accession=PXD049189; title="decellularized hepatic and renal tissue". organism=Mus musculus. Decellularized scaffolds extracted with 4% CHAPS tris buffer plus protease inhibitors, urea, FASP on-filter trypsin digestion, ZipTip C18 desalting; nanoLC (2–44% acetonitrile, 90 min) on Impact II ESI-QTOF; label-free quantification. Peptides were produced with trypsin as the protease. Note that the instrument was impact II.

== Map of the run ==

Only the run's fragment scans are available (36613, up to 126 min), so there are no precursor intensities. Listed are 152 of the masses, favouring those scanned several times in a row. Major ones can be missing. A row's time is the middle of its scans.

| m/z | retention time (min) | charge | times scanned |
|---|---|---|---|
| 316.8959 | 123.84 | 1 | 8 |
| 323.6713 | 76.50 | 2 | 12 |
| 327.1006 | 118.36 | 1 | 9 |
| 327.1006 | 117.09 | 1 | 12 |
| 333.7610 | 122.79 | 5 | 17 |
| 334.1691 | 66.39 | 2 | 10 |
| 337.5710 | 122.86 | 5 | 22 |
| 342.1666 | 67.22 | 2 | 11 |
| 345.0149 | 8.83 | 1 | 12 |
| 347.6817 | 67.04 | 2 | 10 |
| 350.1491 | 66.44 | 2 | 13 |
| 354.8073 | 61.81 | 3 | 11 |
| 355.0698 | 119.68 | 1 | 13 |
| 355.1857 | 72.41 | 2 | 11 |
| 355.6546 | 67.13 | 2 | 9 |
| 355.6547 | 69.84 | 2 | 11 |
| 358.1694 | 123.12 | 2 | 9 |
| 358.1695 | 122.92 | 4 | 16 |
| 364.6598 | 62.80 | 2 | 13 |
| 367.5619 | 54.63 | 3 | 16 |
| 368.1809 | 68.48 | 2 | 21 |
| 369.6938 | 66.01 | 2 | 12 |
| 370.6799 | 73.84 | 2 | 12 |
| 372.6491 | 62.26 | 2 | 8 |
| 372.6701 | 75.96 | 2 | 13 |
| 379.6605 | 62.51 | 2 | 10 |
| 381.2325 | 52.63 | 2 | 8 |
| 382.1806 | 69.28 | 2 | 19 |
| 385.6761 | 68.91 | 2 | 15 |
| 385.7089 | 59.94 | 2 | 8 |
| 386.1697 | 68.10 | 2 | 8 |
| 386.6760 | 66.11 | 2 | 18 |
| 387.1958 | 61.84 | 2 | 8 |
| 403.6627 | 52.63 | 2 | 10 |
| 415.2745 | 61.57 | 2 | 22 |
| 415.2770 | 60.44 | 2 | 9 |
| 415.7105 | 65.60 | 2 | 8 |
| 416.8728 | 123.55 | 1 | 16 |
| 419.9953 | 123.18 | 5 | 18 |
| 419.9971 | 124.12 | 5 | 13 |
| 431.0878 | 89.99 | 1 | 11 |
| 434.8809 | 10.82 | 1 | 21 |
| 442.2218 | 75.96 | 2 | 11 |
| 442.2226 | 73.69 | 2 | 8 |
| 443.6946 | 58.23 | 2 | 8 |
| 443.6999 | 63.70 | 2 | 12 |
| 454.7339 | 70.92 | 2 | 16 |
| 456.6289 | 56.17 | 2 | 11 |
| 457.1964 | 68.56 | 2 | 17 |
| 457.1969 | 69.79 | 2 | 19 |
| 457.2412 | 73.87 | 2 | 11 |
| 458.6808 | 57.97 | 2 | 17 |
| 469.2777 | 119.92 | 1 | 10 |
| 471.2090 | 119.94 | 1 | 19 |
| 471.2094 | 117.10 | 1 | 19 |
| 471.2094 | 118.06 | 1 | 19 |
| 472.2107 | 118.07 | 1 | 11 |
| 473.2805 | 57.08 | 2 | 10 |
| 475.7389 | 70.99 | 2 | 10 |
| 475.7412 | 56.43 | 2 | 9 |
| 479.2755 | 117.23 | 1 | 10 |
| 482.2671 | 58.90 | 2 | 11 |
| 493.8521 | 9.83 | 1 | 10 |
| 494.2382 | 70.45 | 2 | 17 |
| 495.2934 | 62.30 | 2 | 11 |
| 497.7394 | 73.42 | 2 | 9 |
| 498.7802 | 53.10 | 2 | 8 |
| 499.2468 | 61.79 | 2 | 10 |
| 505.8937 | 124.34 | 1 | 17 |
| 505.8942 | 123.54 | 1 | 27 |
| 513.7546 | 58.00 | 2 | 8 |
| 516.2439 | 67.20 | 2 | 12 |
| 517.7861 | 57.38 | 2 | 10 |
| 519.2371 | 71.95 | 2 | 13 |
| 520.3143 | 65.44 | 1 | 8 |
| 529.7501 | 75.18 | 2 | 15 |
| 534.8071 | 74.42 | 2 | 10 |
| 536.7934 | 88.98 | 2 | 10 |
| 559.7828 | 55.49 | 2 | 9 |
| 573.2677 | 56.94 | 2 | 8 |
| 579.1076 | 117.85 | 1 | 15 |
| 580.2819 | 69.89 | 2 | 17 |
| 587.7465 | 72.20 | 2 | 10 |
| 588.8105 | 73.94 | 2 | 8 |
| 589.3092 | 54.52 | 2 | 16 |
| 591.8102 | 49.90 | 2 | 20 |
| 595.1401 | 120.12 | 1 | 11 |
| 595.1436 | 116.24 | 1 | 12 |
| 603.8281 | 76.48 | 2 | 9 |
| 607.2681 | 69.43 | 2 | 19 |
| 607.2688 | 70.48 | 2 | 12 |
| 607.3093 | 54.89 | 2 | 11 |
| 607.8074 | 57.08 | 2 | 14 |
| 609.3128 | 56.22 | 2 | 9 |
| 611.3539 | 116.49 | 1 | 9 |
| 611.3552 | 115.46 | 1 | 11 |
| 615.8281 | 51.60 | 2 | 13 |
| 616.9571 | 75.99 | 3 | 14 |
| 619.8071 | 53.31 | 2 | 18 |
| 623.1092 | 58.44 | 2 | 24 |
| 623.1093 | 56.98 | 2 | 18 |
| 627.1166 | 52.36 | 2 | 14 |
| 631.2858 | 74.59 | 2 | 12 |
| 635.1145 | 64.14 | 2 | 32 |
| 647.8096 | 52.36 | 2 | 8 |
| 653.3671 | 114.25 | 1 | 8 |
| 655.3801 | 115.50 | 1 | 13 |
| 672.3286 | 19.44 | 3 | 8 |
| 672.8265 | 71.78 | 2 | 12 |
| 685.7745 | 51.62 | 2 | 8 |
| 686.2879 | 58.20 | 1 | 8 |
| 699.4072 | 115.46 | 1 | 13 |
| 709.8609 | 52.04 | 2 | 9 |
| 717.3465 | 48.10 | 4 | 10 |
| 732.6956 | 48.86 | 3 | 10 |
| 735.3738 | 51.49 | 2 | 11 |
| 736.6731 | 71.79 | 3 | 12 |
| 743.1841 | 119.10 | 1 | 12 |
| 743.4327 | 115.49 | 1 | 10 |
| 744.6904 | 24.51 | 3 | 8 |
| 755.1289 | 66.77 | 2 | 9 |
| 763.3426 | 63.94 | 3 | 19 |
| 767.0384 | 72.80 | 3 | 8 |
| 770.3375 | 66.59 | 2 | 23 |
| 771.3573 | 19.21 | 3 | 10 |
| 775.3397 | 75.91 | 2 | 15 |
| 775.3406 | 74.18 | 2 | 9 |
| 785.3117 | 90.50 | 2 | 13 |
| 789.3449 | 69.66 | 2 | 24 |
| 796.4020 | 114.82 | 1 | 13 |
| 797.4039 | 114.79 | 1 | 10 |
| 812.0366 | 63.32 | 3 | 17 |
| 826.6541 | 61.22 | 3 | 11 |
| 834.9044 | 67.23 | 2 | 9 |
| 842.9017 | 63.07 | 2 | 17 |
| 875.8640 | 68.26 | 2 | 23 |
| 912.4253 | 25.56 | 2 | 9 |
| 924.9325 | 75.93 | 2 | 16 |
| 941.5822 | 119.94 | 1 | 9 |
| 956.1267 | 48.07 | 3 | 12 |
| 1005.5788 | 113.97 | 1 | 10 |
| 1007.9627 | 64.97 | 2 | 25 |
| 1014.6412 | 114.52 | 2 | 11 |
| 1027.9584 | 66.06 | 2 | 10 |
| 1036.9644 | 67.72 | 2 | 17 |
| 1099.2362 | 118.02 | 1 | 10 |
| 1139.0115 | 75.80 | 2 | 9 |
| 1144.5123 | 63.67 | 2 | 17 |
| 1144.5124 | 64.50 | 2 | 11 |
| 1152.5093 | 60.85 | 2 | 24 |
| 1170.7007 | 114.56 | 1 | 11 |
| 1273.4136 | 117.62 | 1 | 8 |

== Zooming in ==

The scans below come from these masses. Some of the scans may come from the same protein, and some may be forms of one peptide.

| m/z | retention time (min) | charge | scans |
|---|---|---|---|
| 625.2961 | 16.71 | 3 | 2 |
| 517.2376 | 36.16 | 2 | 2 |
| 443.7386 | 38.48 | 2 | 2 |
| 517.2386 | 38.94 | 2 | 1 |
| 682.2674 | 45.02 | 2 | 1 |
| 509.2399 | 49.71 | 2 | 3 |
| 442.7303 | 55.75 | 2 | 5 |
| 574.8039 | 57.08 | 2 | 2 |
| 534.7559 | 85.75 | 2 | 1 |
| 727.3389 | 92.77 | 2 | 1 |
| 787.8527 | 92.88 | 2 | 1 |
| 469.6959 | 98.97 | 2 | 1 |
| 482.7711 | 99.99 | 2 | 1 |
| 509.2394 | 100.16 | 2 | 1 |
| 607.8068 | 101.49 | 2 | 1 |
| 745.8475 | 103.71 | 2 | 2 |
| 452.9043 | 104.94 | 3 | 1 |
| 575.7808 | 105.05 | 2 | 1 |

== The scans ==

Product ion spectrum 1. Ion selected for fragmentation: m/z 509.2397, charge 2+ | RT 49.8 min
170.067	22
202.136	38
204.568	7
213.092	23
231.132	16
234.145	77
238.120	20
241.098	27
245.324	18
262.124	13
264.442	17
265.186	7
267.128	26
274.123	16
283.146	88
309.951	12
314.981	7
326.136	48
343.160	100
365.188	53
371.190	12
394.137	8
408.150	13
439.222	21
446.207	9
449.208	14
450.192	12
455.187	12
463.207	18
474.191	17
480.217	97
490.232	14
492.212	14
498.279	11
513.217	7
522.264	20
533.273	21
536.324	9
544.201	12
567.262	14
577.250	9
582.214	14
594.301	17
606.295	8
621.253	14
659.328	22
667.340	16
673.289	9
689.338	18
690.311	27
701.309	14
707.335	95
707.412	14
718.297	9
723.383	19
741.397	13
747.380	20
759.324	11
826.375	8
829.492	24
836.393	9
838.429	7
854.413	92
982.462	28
Interpreted peaks: 234.145 (y2), 365.188 (y3), 480.217 (y4), 707.335 (y6), 854.413 (y7), 689.338 (y6-H2O), 690.311 (y6-NH3), 836.393 (y7-H2O), 408.150 (b3-NH3), 283.146 (a2), 490.232 (internal FNID)
Suggested sequence: YFNIDMSK, firm, 99%
Source protein: Uricase (Uox, P25688)

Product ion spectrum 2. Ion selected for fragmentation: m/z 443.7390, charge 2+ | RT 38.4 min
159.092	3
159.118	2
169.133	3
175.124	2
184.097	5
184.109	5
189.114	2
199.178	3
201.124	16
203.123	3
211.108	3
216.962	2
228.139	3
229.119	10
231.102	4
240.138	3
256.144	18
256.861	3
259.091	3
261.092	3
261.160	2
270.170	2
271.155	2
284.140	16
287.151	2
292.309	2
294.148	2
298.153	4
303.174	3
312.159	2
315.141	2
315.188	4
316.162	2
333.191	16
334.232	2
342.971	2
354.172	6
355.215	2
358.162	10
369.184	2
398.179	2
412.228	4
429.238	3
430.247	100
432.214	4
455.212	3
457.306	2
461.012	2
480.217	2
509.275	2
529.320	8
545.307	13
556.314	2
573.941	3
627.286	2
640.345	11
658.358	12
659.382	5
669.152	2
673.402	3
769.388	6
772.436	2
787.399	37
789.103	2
Interpreted peaks: 333.191 (y2), 430.247 (y3), 529.320 (y4), 658.358 (y5), 787.399 (y6), 229.119 (b2), 358.162 (b3), 316.162 (y2-NH3), 640.345 (y5-H2O), 769.388 (y6-H2O), 211.108 (b2-H2O), 201.124 (a2), 256.144 (internal PW-CO), 259.091 (internal EE), 284.140 (internal PW), 455.212 (internal EEVP), 159.092 (imm. W)
Suggested sequence: VEEVPWK, firm, 99%
Source protein: Uricase (Uox, P25688)

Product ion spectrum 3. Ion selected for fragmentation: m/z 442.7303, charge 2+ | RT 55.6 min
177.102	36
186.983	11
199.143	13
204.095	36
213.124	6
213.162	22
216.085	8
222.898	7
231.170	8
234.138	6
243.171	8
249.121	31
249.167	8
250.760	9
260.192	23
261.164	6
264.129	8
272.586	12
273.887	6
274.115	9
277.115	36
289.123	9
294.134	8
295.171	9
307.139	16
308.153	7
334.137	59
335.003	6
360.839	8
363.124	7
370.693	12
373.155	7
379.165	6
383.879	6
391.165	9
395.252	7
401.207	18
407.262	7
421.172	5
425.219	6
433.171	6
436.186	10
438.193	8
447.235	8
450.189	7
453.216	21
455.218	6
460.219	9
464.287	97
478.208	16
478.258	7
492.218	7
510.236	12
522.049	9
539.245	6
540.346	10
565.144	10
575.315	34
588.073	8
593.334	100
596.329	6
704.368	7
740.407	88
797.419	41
Interpreted peaks: 260.192 (y2), 407.262 (y3), 464.287 (y4), 593.334 (y5), 740.407 (y6), 797.419 (y7), 421.172 (b4), 243.171 (y2-NH3), 575.315 (y5-H2O), 274.115 (b3-H2O)
Suggested sequence: SGFEGFLK, firm, 99%
Source protein: Uricase (Uox, P25688)

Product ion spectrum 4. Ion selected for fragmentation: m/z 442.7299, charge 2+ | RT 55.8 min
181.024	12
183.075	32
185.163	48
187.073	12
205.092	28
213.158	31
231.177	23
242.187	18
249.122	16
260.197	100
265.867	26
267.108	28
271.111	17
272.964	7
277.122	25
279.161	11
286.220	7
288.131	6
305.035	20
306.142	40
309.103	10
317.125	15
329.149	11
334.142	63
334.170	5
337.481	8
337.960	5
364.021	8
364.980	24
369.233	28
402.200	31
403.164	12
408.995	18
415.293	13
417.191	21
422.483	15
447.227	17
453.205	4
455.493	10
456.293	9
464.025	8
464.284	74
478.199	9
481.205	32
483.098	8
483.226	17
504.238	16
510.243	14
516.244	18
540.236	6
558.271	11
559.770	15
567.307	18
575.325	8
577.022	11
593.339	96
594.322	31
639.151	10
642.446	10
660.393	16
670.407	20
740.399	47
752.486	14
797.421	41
Same precursor as scan 3 and at about the same time. The peaks in common include that scan's y2, y4, y5, y6 and y7.
Interpreted peaks: 260.197 (y2), 464.284 (y4), 593.339 (y5), 740.399 (y6), 797.421 (y7), 478.199 (b5), 242.187 (y2-H2O), 575.325 (y5-H2O), 403.164 (b4-H2O), 334.142 (internal GFE), 447.227 (internal EGFL), 481.205 (internal FEGF)
Suggested sequence: SGFEGFLK, firm, 99%
Source protein: Uricase (Uox, P25688)

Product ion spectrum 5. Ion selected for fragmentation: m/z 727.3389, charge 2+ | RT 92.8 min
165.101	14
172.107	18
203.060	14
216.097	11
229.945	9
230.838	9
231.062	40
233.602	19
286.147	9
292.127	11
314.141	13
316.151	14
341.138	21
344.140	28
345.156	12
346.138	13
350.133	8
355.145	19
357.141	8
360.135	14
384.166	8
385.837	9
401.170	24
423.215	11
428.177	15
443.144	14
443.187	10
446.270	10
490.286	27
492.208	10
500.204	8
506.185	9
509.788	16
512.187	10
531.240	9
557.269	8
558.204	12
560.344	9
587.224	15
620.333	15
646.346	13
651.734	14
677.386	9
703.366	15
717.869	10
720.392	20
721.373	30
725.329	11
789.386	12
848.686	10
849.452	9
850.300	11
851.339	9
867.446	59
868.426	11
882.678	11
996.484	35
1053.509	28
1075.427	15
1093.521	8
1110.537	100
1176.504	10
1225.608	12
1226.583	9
Interpreted peaks: 490.286 (y4), 867.446 (y7), 996.484 (y8), 1053.509 (y9), 1110.537 (y10), 231.062 (b2), 344.140 (b3), 401.170 (b4), 587.224 (b6), 1093.521 (y10-NH3), 1075.427 (b10-H2O), 316.151 (a3)
Suggested sequence: DDLGGEFTEETIK, firm, 99%
Source protein: Collagen alpha-1(V) chain (Col5a1, O88207)

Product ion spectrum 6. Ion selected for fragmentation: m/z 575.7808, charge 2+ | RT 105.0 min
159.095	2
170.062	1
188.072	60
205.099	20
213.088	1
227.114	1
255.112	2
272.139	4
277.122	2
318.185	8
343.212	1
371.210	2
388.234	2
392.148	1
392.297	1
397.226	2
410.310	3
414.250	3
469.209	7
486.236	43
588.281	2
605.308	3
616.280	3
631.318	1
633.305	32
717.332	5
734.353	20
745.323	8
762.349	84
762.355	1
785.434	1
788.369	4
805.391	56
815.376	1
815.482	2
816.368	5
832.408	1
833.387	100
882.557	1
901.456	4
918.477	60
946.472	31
Interpreted peaks: 205.099 (y1), 318.185 (y2), 272.139 (b2), 371.210 (b3), 486.236 (b4), 633.305 (b5), 762.349 (b6), 833.387 (b7), 946.472 (b8), 762.355 (y6-H2O), 255.112 (b2-NH3), 469.209 (b4-NH3), 616.280 (b5-NH3), 745.323 (b6-NH3), 815.376 (b7-H2O), 816.368 (b7-NH3), 343.212 (a3), 605.308 (a5), 734.353 (a6), 805.391 (a7), 918.477 (a8), 277.122 (internal FE), 392.148 (internal DFE), 159.095 (imm. W)
Suggested sequence: RDVDFEAIW, firm, 99%
Source protein: Uricase (Uox, P25688)

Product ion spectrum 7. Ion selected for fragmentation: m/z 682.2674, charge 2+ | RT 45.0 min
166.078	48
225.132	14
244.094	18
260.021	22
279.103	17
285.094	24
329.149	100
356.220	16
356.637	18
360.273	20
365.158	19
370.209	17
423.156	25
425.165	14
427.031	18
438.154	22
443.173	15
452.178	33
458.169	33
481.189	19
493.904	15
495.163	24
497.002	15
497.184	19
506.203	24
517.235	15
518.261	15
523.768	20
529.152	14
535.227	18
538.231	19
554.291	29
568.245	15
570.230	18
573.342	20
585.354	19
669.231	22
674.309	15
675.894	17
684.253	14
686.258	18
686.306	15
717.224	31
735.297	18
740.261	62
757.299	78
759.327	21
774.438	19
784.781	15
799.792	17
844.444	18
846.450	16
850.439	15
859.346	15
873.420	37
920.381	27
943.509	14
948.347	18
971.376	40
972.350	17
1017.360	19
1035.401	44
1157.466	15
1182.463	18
Interpreted peaks: 329.149 (y2), 443.173 (b4), 686.258 (b6), 757.299 (b7), 1035.401 (b9), 1182.463 (b10), 425.165 (b4-H2O), 669.231 (b6-NH3), 740.261 (b7-NH3), 452.178 (b8-NH3²⁺), 1017.360 (b9-H2O)
Suggested sequence: GTHM[Oxidation]ENAYDFY, firm, 98%
Source protein: Hydroxymethylglutaryl-CoA synthase, mitochondrial (Hmgcs2, P54869)

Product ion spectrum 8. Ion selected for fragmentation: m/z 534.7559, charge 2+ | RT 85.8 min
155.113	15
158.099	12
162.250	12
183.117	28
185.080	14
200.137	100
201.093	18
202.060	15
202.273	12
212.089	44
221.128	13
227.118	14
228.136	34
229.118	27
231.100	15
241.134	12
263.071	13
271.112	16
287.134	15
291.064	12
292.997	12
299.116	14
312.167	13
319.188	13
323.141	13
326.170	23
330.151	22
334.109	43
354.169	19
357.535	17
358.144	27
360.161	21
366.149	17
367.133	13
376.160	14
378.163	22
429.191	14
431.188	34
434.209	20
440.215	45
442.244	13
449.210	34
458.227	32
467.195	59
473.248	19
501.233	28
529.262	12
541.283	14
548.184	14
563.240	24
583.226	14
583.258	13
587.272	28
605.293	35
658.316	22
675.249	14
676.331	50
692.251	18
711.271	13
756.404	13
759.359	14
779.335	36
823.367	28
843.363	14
Interpreted peaks: 228.136 (b2), 458.227 (b4), 605.293 (b5), 676.331 (b6), 823.367 (b7), 229.118 (y2-NH3), 376.160 (y3-NH3), 440.215 (b4-H2O), 658.316 (b6-H2O), 200.137 (a2), 366.149 (internal FAM[Oxidation]), 467.195 (internal TFAM[Oxidation])
Suggested sequence: NIETFAM[Oxidation]NI, firm, 98%
Source protein: Uricase (Uox, P25688)

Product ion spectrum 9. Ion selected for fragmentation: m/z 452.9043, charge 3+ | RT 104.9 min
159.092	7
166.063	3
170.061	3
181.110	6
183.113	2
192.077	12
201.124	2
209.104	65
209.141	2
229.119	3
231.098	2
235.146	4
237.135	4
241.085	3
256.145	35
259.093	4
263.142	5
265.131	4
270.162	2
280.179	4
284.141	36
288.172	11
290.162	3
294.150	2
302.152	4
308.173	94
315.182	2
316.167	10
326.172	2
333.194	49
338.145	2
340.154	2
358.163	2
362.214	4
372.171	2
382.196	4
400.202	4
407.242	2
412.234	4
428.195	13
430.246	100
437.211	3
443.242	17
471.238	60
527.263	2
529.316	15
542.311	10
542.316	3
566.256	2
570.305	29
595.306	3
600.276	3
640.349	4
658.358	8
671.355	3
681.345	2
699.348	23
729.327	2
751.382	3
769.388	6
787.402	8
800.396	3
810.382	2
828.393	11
Against scan 2, the neutral mass is about 470.23 Da heavier. Recurring here: that scan's y2, y3, y4, y5 and y6. Shifted by that mass: that scan's b2 to 699.348 (b6 here), b3 to 828.393 (b7 here).
Interpreted peaks: 333.194 (y2), 430.246 (y3), 529.316 (y4), 658.358 (y5), 787.402 (y6), 209.104 (b2), 308.173 (b3), 471.238 (b4), 570.305 (b5), 699.348 (b6), 828.393 (b7), 315.182 (y2-H2O), 316.167 (y2-NH3), 412.234 (y3-H2O), 640.349 (y5-H2O), 769.388 (y6-H2O), 290.162 (b3-H2O), 681.345 (b6-H2O), 810.382 (b7-H2O), 181.110 (a2), 280.179 (a3), 443.242 (a4), 542.311 (a5), 671.355 (a6), 800.396 (a7), 201.124 (internal VE-CO), 209.141 (internal HV-CO), 229.119 (internal VE), 231.098 (internal EE-CO), 235.146 (internal VY-CO), 237.135 (internal HV), 241.085 (internal EE-H2O), 256.145 (internal PW-CO), 259.093 (internal EE), 263.142 (internal VY), 284.141 (internal PW), 326.172 (internal EVP), 340.154 (internal VEE-H2O), 358.163 (internal VEE), 400.202 (internal HVY), 159.092 (imm. W)
Suggested sequence: AHVYVEEVPWK, firm, 99%
Source protein: Uricase (Uox, P25688)

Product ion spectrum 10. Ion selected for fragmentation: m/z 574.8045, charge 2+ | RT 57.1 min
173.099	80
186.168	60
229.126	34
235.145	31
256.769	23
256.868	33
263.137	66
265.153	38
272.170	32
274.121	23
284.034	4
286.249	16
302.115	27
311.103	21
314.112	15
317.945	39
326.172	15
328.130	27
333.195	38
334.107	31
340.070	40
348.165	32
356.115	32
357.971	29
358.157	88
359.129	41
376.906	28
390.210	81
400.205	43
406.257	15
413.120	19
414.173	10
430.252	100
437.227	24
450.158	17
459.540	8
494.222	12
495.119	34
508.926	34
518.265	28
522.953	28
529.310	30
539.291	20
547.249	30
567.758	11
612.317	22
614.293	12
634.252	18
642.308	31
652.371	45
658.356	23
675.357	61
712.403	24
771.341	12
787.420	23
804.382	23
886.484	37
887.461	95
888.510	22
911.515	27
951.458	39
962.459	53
Against scan 9, this peptide measures about 208.10 Da lighter. The peaks in common include scan 9's y2, y3, y4 and y5. Moved by the same mass: scan 9's b4 to 263.137 (b2 here).
Interpreted peaks: 333.195 (y2), 430.252 (y3), 529.310 (y4), 658.356 (y5), 886.484 (y7), 263.137 (b2), 235.145 (a2)
Suggested sequence: VYVEEVPWK, firm, 99%
Source protein: Uricase (Uox, P25688)

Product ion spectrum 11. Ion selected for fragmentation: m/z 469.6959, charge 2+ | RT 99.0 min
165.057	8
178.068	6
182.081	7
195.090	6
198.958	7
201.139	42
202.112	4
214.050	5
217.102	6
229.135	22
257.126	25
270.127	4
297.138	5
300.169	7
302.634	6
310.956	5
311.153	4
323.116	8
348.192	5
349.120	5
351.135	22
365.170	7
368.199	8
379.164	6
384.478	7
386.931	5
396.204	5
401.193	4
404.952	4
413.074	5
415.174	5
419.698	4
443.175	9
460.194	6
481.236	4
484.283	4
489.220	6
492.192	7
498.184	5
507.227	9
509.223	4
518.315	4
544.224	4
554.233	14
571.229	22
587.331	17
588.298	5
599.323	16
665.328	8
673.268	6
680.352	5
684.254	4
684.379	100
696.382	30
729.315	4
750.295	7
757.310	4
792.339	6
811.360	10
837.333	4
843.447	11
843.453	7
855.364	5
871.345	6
Interpreted peaks: 182.081 (y1), 837.333 (y6), 443.175 (b4), 571.229 (b5), 757.310 (b6), 379.164 (b6²⁺), 673.268 (y5-NH3), 415.174 (a4), 729.315 (a6)
Suggested sequence: TM[Oxidation]GHQWY, tentative, 50%
Source protein: Cytochrome c oxidase subunit 2 (Mtco2, P00405), if the peptide is right

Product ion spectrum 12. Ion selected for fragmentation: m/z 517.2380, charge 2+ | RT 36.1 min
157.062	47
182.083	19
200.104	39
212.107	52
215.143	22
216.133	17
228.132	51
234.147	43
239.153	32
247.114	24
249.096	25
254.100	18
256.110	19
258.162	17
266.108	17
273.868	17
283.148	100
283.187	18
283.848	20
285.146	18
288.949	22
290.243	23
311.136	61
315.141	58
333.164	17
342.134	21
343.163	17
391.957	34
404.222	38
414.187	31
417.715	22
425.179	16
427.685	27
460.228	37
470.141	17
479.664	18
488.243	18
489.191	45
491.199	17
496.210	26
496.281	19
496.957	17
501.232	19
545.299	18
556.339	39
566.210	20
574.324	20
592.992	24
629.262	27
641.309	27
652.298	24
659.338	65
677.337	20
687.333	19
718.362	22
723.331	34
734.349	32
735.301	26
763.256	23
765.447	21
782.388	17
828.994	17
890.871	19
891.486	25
Interpreted peaks: 234.147 (y2), 496.210 (y4), 723.331 (y6), 311.136 (b2), 425.179 (b3), 216.133 (y2-H2O), 659.338 (y6-CH4SO), 283.148 (a2)
Suggested sequence: YFNIDM[Oxidation]SK, speculative, 35%
Source protein: Uricase (Uox, P25688), if the peptide is right

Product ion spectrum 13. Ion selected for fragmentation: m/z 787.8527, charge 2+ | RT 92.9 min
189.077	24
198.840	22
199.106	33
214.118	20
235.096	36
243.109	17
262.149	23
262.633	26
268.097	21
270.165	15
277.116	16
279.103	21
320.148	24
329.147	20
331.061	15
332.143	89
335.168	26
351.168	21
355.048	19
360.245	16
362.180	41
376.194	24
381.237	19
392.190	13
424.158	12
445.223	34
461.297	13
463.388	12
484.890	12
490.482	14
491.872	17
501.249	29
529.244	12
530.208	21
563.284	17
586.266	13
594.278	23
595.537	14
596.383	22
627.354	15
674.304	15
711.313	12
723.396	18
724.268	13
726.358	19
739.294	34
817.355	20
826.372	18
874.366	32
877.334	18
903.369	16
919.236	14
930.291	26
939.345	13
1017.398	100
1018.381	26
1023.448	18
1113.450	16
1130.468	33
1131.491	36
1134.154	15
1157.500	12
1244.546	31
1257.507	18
Interpreted peaks: 235.096 (y2), 332.143 (y3), 445.223 (y4), 279.103 (b2), 392.190 (b3), 529.244 (b4), 586.266 (b5), 1017.398 (b9), 1130.468 (b10), 1113.450 (b10-NH3), 501.249 (a4), 424.158 (internal HGDN)
Suggested sequence: DYLHGDNSDIIPTD, firm, 99%
Source protein: Uricase (Uox, P25688)

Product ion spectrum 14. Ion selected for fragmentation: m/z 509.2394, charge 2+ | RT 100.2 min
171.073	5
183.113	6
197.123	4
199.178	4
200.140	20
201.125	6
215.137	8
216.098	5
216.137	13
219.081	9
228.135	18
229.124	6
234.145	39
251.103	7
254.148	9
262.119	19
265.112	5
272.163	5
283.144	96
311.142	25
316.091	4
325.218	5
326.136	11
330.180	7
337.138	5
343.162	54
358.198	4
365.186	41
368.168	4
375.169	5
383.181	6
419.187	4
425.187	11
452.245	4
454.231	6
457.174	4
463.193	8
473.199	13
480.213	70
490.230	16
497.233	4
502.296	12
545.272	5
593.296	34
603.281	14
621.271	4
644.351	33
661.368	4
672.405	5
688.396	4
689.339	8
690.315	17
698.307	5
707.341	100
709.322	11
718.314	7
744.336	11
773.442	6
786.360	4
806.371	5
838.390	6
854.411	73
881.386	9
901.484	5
Same precursor as scan 1, but 50 min later. Recurring here: that scan's y2, y3, y4, y6 and y7.
Interpreted peaks: 234.145 (y2), 365.186 (y3), 480.213 (y4), 593.296 (y5), 707.341 (y6), 854.411 (y7), 311.142 (b2), 425.187 (b3), 216.137 (y2-H2O), 463.193 (y4-NH3), 689.339 (y6-H2O), 690.315 (y6-NH3), 283.144 (a2), 200.140 (internal NI-CO), 219.081 (internal MS), 228.135 (internal NI), 262.119 (internal FN), 343.162 (internal NID), 490.230 (internal FNID)
Suggested sequence: YFNIDMSK, firm, 99%
Source protein: Uricase (Uox, P25688)

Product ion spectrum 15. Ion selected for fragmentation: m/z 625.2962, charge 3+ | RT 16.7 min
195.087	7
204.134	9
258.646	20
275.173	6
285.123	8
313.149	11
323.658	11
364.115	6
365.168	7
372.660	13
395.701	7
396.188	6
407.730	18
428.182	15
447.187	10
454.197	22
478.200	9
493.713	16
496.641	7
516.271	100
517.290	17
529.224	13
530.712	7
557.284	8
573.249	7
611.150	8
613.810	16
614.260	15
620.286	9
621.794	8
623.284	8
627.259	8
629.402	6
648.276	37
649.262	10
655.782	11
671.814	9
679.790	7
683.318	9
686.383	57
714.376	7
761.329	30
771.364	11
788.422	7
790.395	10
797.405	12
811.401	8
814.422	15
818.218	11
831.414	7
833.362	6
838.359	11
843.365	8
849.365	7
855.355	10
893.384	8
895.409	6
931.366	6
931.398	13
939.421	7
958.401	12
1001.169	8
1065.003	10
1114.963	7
Interpreted peaks: 204.134 (y2), 275.173 (y3), 516.271 (y6), 258.646 (y6²⁺), 686.383 (y8), 407.730 (y9²⁺), 557.284 (y12²⁺), 613.810 (y13²⁺), 195.087 (b2), 478.200 (b5), 648.276 (b7), 761.329 (b8), 931.398 (b10), 530.712 (b11²⁺), 679.790 (b14²⁺), 797.405 (y9-NH3), 573.249 (b6-H2O), 614.260 (b13-H2O²⁺), 313.149 (internal P[Oxidation]GAA), 428.182 (internal P[Oxidation]GEQ), 454.197 (internal P[Oxidation]GP[Oxidation]P[Oxidation]G)
Suggested sequence: GHP[Oxidation]GP[Oxidation]P[Oxidation]GP[Oxidation]P[Oxidation]GEQGLP[Oxidation]GAAGK, fair, 70%
Source protein: Collagen alpha-1(V) chain (Col5a1, O88207) (or a close relative), if the peptide is right

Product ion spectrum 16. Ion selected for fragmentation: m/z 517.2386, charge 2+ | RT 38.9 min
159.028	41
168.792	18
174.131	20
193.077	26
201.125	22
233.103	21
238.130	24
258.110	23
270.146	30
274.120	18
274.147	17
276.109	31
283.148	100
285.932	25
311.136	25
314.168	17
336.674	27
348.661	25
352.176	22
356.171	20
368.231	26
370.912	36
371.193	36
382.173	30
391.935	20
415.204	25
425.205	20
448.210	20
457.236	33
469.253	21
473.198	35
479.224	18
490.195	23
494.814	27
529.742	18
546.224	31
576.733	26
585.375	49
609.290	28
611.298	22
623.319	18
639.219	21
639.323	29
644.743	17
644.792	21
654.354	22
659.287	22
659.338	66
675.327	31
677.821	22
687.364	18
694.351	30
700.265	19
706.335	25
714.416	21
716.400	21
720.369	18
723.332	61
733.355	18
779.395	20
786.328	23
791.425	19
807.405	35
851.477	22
Interpreted peaks: -
Suggested sequence: not identified

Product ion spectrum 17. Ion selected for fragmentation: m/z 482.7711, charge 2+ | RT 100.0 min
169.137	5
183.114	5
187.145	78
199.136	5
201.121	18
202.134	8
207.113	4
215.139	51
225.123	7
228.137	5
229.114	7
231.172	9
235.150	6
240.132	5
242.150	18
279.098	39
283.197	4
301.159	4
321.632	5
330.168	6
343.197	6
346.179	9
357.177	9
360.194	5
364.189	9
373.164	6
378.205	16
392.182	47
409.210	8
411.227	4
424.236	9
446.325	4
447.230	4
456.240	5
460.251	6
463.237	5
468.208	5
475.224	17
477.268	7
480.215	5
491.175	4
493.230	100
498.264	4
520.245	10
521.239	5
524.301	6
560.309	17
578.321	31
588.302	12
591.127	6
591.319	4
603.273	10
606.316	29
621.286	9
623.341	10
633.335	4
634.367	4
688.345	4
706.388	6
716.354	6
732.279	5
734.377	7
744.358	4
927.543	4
Interpreted peaks: 231.172 (y2), 215.139 (b2), 378.205 (b3), 493.230 (b4), 606.316 (b5), 734.377 (b6), 360.194 (b3-H2O), 475.224 (b4-H2O), 588.302 (b5-H2O), 716.354 (b6-H2O), 187.145 (a2), 578.321 (a5), 228.137 (internal QV), 242.150 (internal IQ), 279.098 (internal YD), 357.177 (internal DIQ), 392.182 (internal LYD), 520.245 (internal YDIQ)
Suggested sequence: TLYDIQVL, good, 95%
Source protein: Uricase (Uox, P25688)

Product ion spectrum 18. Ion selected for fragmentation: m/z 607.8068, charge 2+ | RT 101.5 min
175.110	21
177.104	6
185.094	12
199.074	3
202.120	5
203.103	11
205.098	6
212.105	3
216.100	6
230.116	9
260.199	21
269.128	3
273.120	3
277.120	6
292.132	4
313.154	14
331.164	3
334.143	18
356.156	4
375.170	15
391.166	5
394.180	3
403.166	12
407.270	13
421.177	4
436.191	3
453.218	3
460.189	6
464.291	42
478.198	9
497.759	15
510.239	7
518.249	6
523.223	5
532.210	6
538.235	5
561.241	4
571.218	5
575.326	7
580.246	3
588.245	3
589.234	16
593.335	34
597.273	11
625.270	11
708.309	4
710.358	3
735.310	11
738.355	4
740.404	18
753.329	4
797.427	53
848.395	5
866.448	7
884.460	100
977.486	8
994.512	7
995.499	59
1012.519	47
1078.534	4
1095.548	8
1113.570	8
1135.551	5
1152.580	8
Compared with scan 3, the neutral mass is about 330.15 Da heavier. Shared peaks include scan 3's y2, y3, y4, y5, y6 and y7.
Interpreted peaks: 260.199 (y2), 407.270 (y3), 464.291 (y4), 593.335 (y5), 740.404 (y6), 797.427 (y7), 884.460 (y8), 1012.519 (y9), 1113.570 (y10), 203.103 (b2), 331.164 (b3), 575.326 (y5-H2O), 866.448 (y8-H2O), 994.512 (y9-H2O), 995.499 (y9-NH3), 497.759 (y9-H2O²⁺), 1095.548 (y10-H2O), 185.094 (b2-H2O), 313.154 (b3-H2O), 175.110 (a2), 177.104 (internal GF-CO), 202.120 (internal TQ-CO), 205.098 (internal GF), 212.105 (internal TQ-H2O), 216.100 (internal QS), 230.116 (internal TQ), 273.120 (internal QSG), 277.120 (internal FE), 292.132 (internal SGF), 334.143 (internal GFE), 391.166 (internal GFEG), 421.177 (internal SGFE)
Suggested sequence: TTQSGFEGFLK, firm, 99%
Source protein: Uricase (Uox, P25688)

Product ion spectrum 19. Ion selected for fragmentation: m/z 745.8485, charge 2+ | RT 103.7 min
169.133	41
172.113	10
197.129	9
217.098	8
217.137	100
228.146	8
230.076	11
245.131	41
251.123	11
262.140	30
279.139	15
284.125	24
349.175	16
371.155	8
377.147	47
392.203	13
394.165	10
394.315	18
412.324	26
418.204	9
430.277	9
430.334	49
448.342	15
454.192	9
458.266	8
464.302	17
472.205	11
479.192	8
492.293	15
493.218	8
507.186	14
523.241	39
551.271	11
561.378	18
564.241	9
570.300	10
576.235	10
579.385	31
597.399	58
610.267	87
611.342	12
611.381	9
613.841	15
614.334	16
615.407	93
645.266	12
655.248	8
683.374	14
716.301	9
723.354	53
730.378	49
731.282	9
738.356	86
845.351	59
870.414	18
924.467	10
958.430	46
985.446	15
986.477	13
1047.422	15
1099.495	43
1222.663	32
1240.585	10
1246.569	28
Interpreted peaks: 262.140 (y2), 349.175 (y3), 523.241 (y5), 610.267 (y6), 723.354 (y7), 870.414 (y8), 985.446 (y9), 493.218 (y9²⁺), 1099.495 (y10), 1246.569 (y11), 245.131 (b2), 392.203 (b3), 217.137 (a2), 377.147 (internal FND)
Suggested sequence: LMFNDFLSSSSDK, firm, 99%
Source protein: Hydroxymethylglutaryl-CoA synthase, mitochondrial (Hmgcs2, P54869)

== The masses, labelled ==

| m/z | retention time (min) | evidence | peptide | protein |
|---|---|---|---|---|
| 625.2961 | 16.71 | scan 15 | GHP[Oxidation]GP[Oxidation]P[Oxidation]GP[Oxidation]P[Oxidation]GEQGLP[Oxidation]GAAGK (uncertain) | Col5a1 (or a close relative), if the peptide is right |
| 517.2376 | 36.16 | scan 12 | YFNIDM[Oxidation]SK (only a guess) | Uox, if the peptide is right |
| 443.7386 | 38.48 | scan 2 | VEEVPWK | Uox |
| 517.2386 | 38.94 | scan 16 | unlabelled | - |
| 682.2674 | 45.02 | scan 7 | GTHM[Oxidation]ENAYDFY | Hmgcs2 |
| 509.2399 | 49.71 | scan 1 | YFNIDMSK | Uox |
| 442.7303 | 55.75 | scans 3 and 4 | SGFEGFLK | Uox |
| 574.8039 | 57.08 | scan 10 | VYVEEVPWK | Uox |
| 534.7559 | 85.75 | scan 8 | NIETFAM[Oxidation]NI | Uox |
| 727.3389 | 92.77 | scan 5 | DDLGGEFTEETIK | Col5a1 |
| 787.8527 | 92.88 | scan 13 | DYLHGDNSDIIPTD | Uox |
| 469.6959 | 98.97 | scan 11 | TM[Oxidation]GHQWY (uncertain) | Mtco2, if the peptide is right |
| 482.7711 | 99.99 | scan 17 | TLYDIQVL | Uox |
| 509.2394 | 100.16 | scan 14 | YFNIDMSK | Uox |
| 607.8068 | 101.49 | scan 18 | TTQSGFEGFLK | Uox |
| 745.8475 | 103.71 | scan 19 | LMFNDFLSSSSDK | Hmgcs2 |
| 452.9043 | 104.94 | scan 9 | AHVYVEEVPWK | Uox |
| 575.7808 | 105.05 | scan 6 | RDVDFEAIW | Uox |

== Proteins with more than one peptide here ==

- Scans 1, 2, 3, 4, 6, 8, 9, 10, 13, 14, 17 and 18: 10 peptides of Uricase (Uox, P25688). These scans cover residues 56-69, 86-94, 108-118, 165-175, 202-210, 237-244 and 264-271 of its 303 residues. Scan 12 may belong here too.
- Scans 7 and 19: 2 peptides of Hydroxymethylglutaryl-CoA synthase, mitochondrial (Hmgcs2, P54869). These scans cover residues 232-242 and 315-327 of its 508 residues.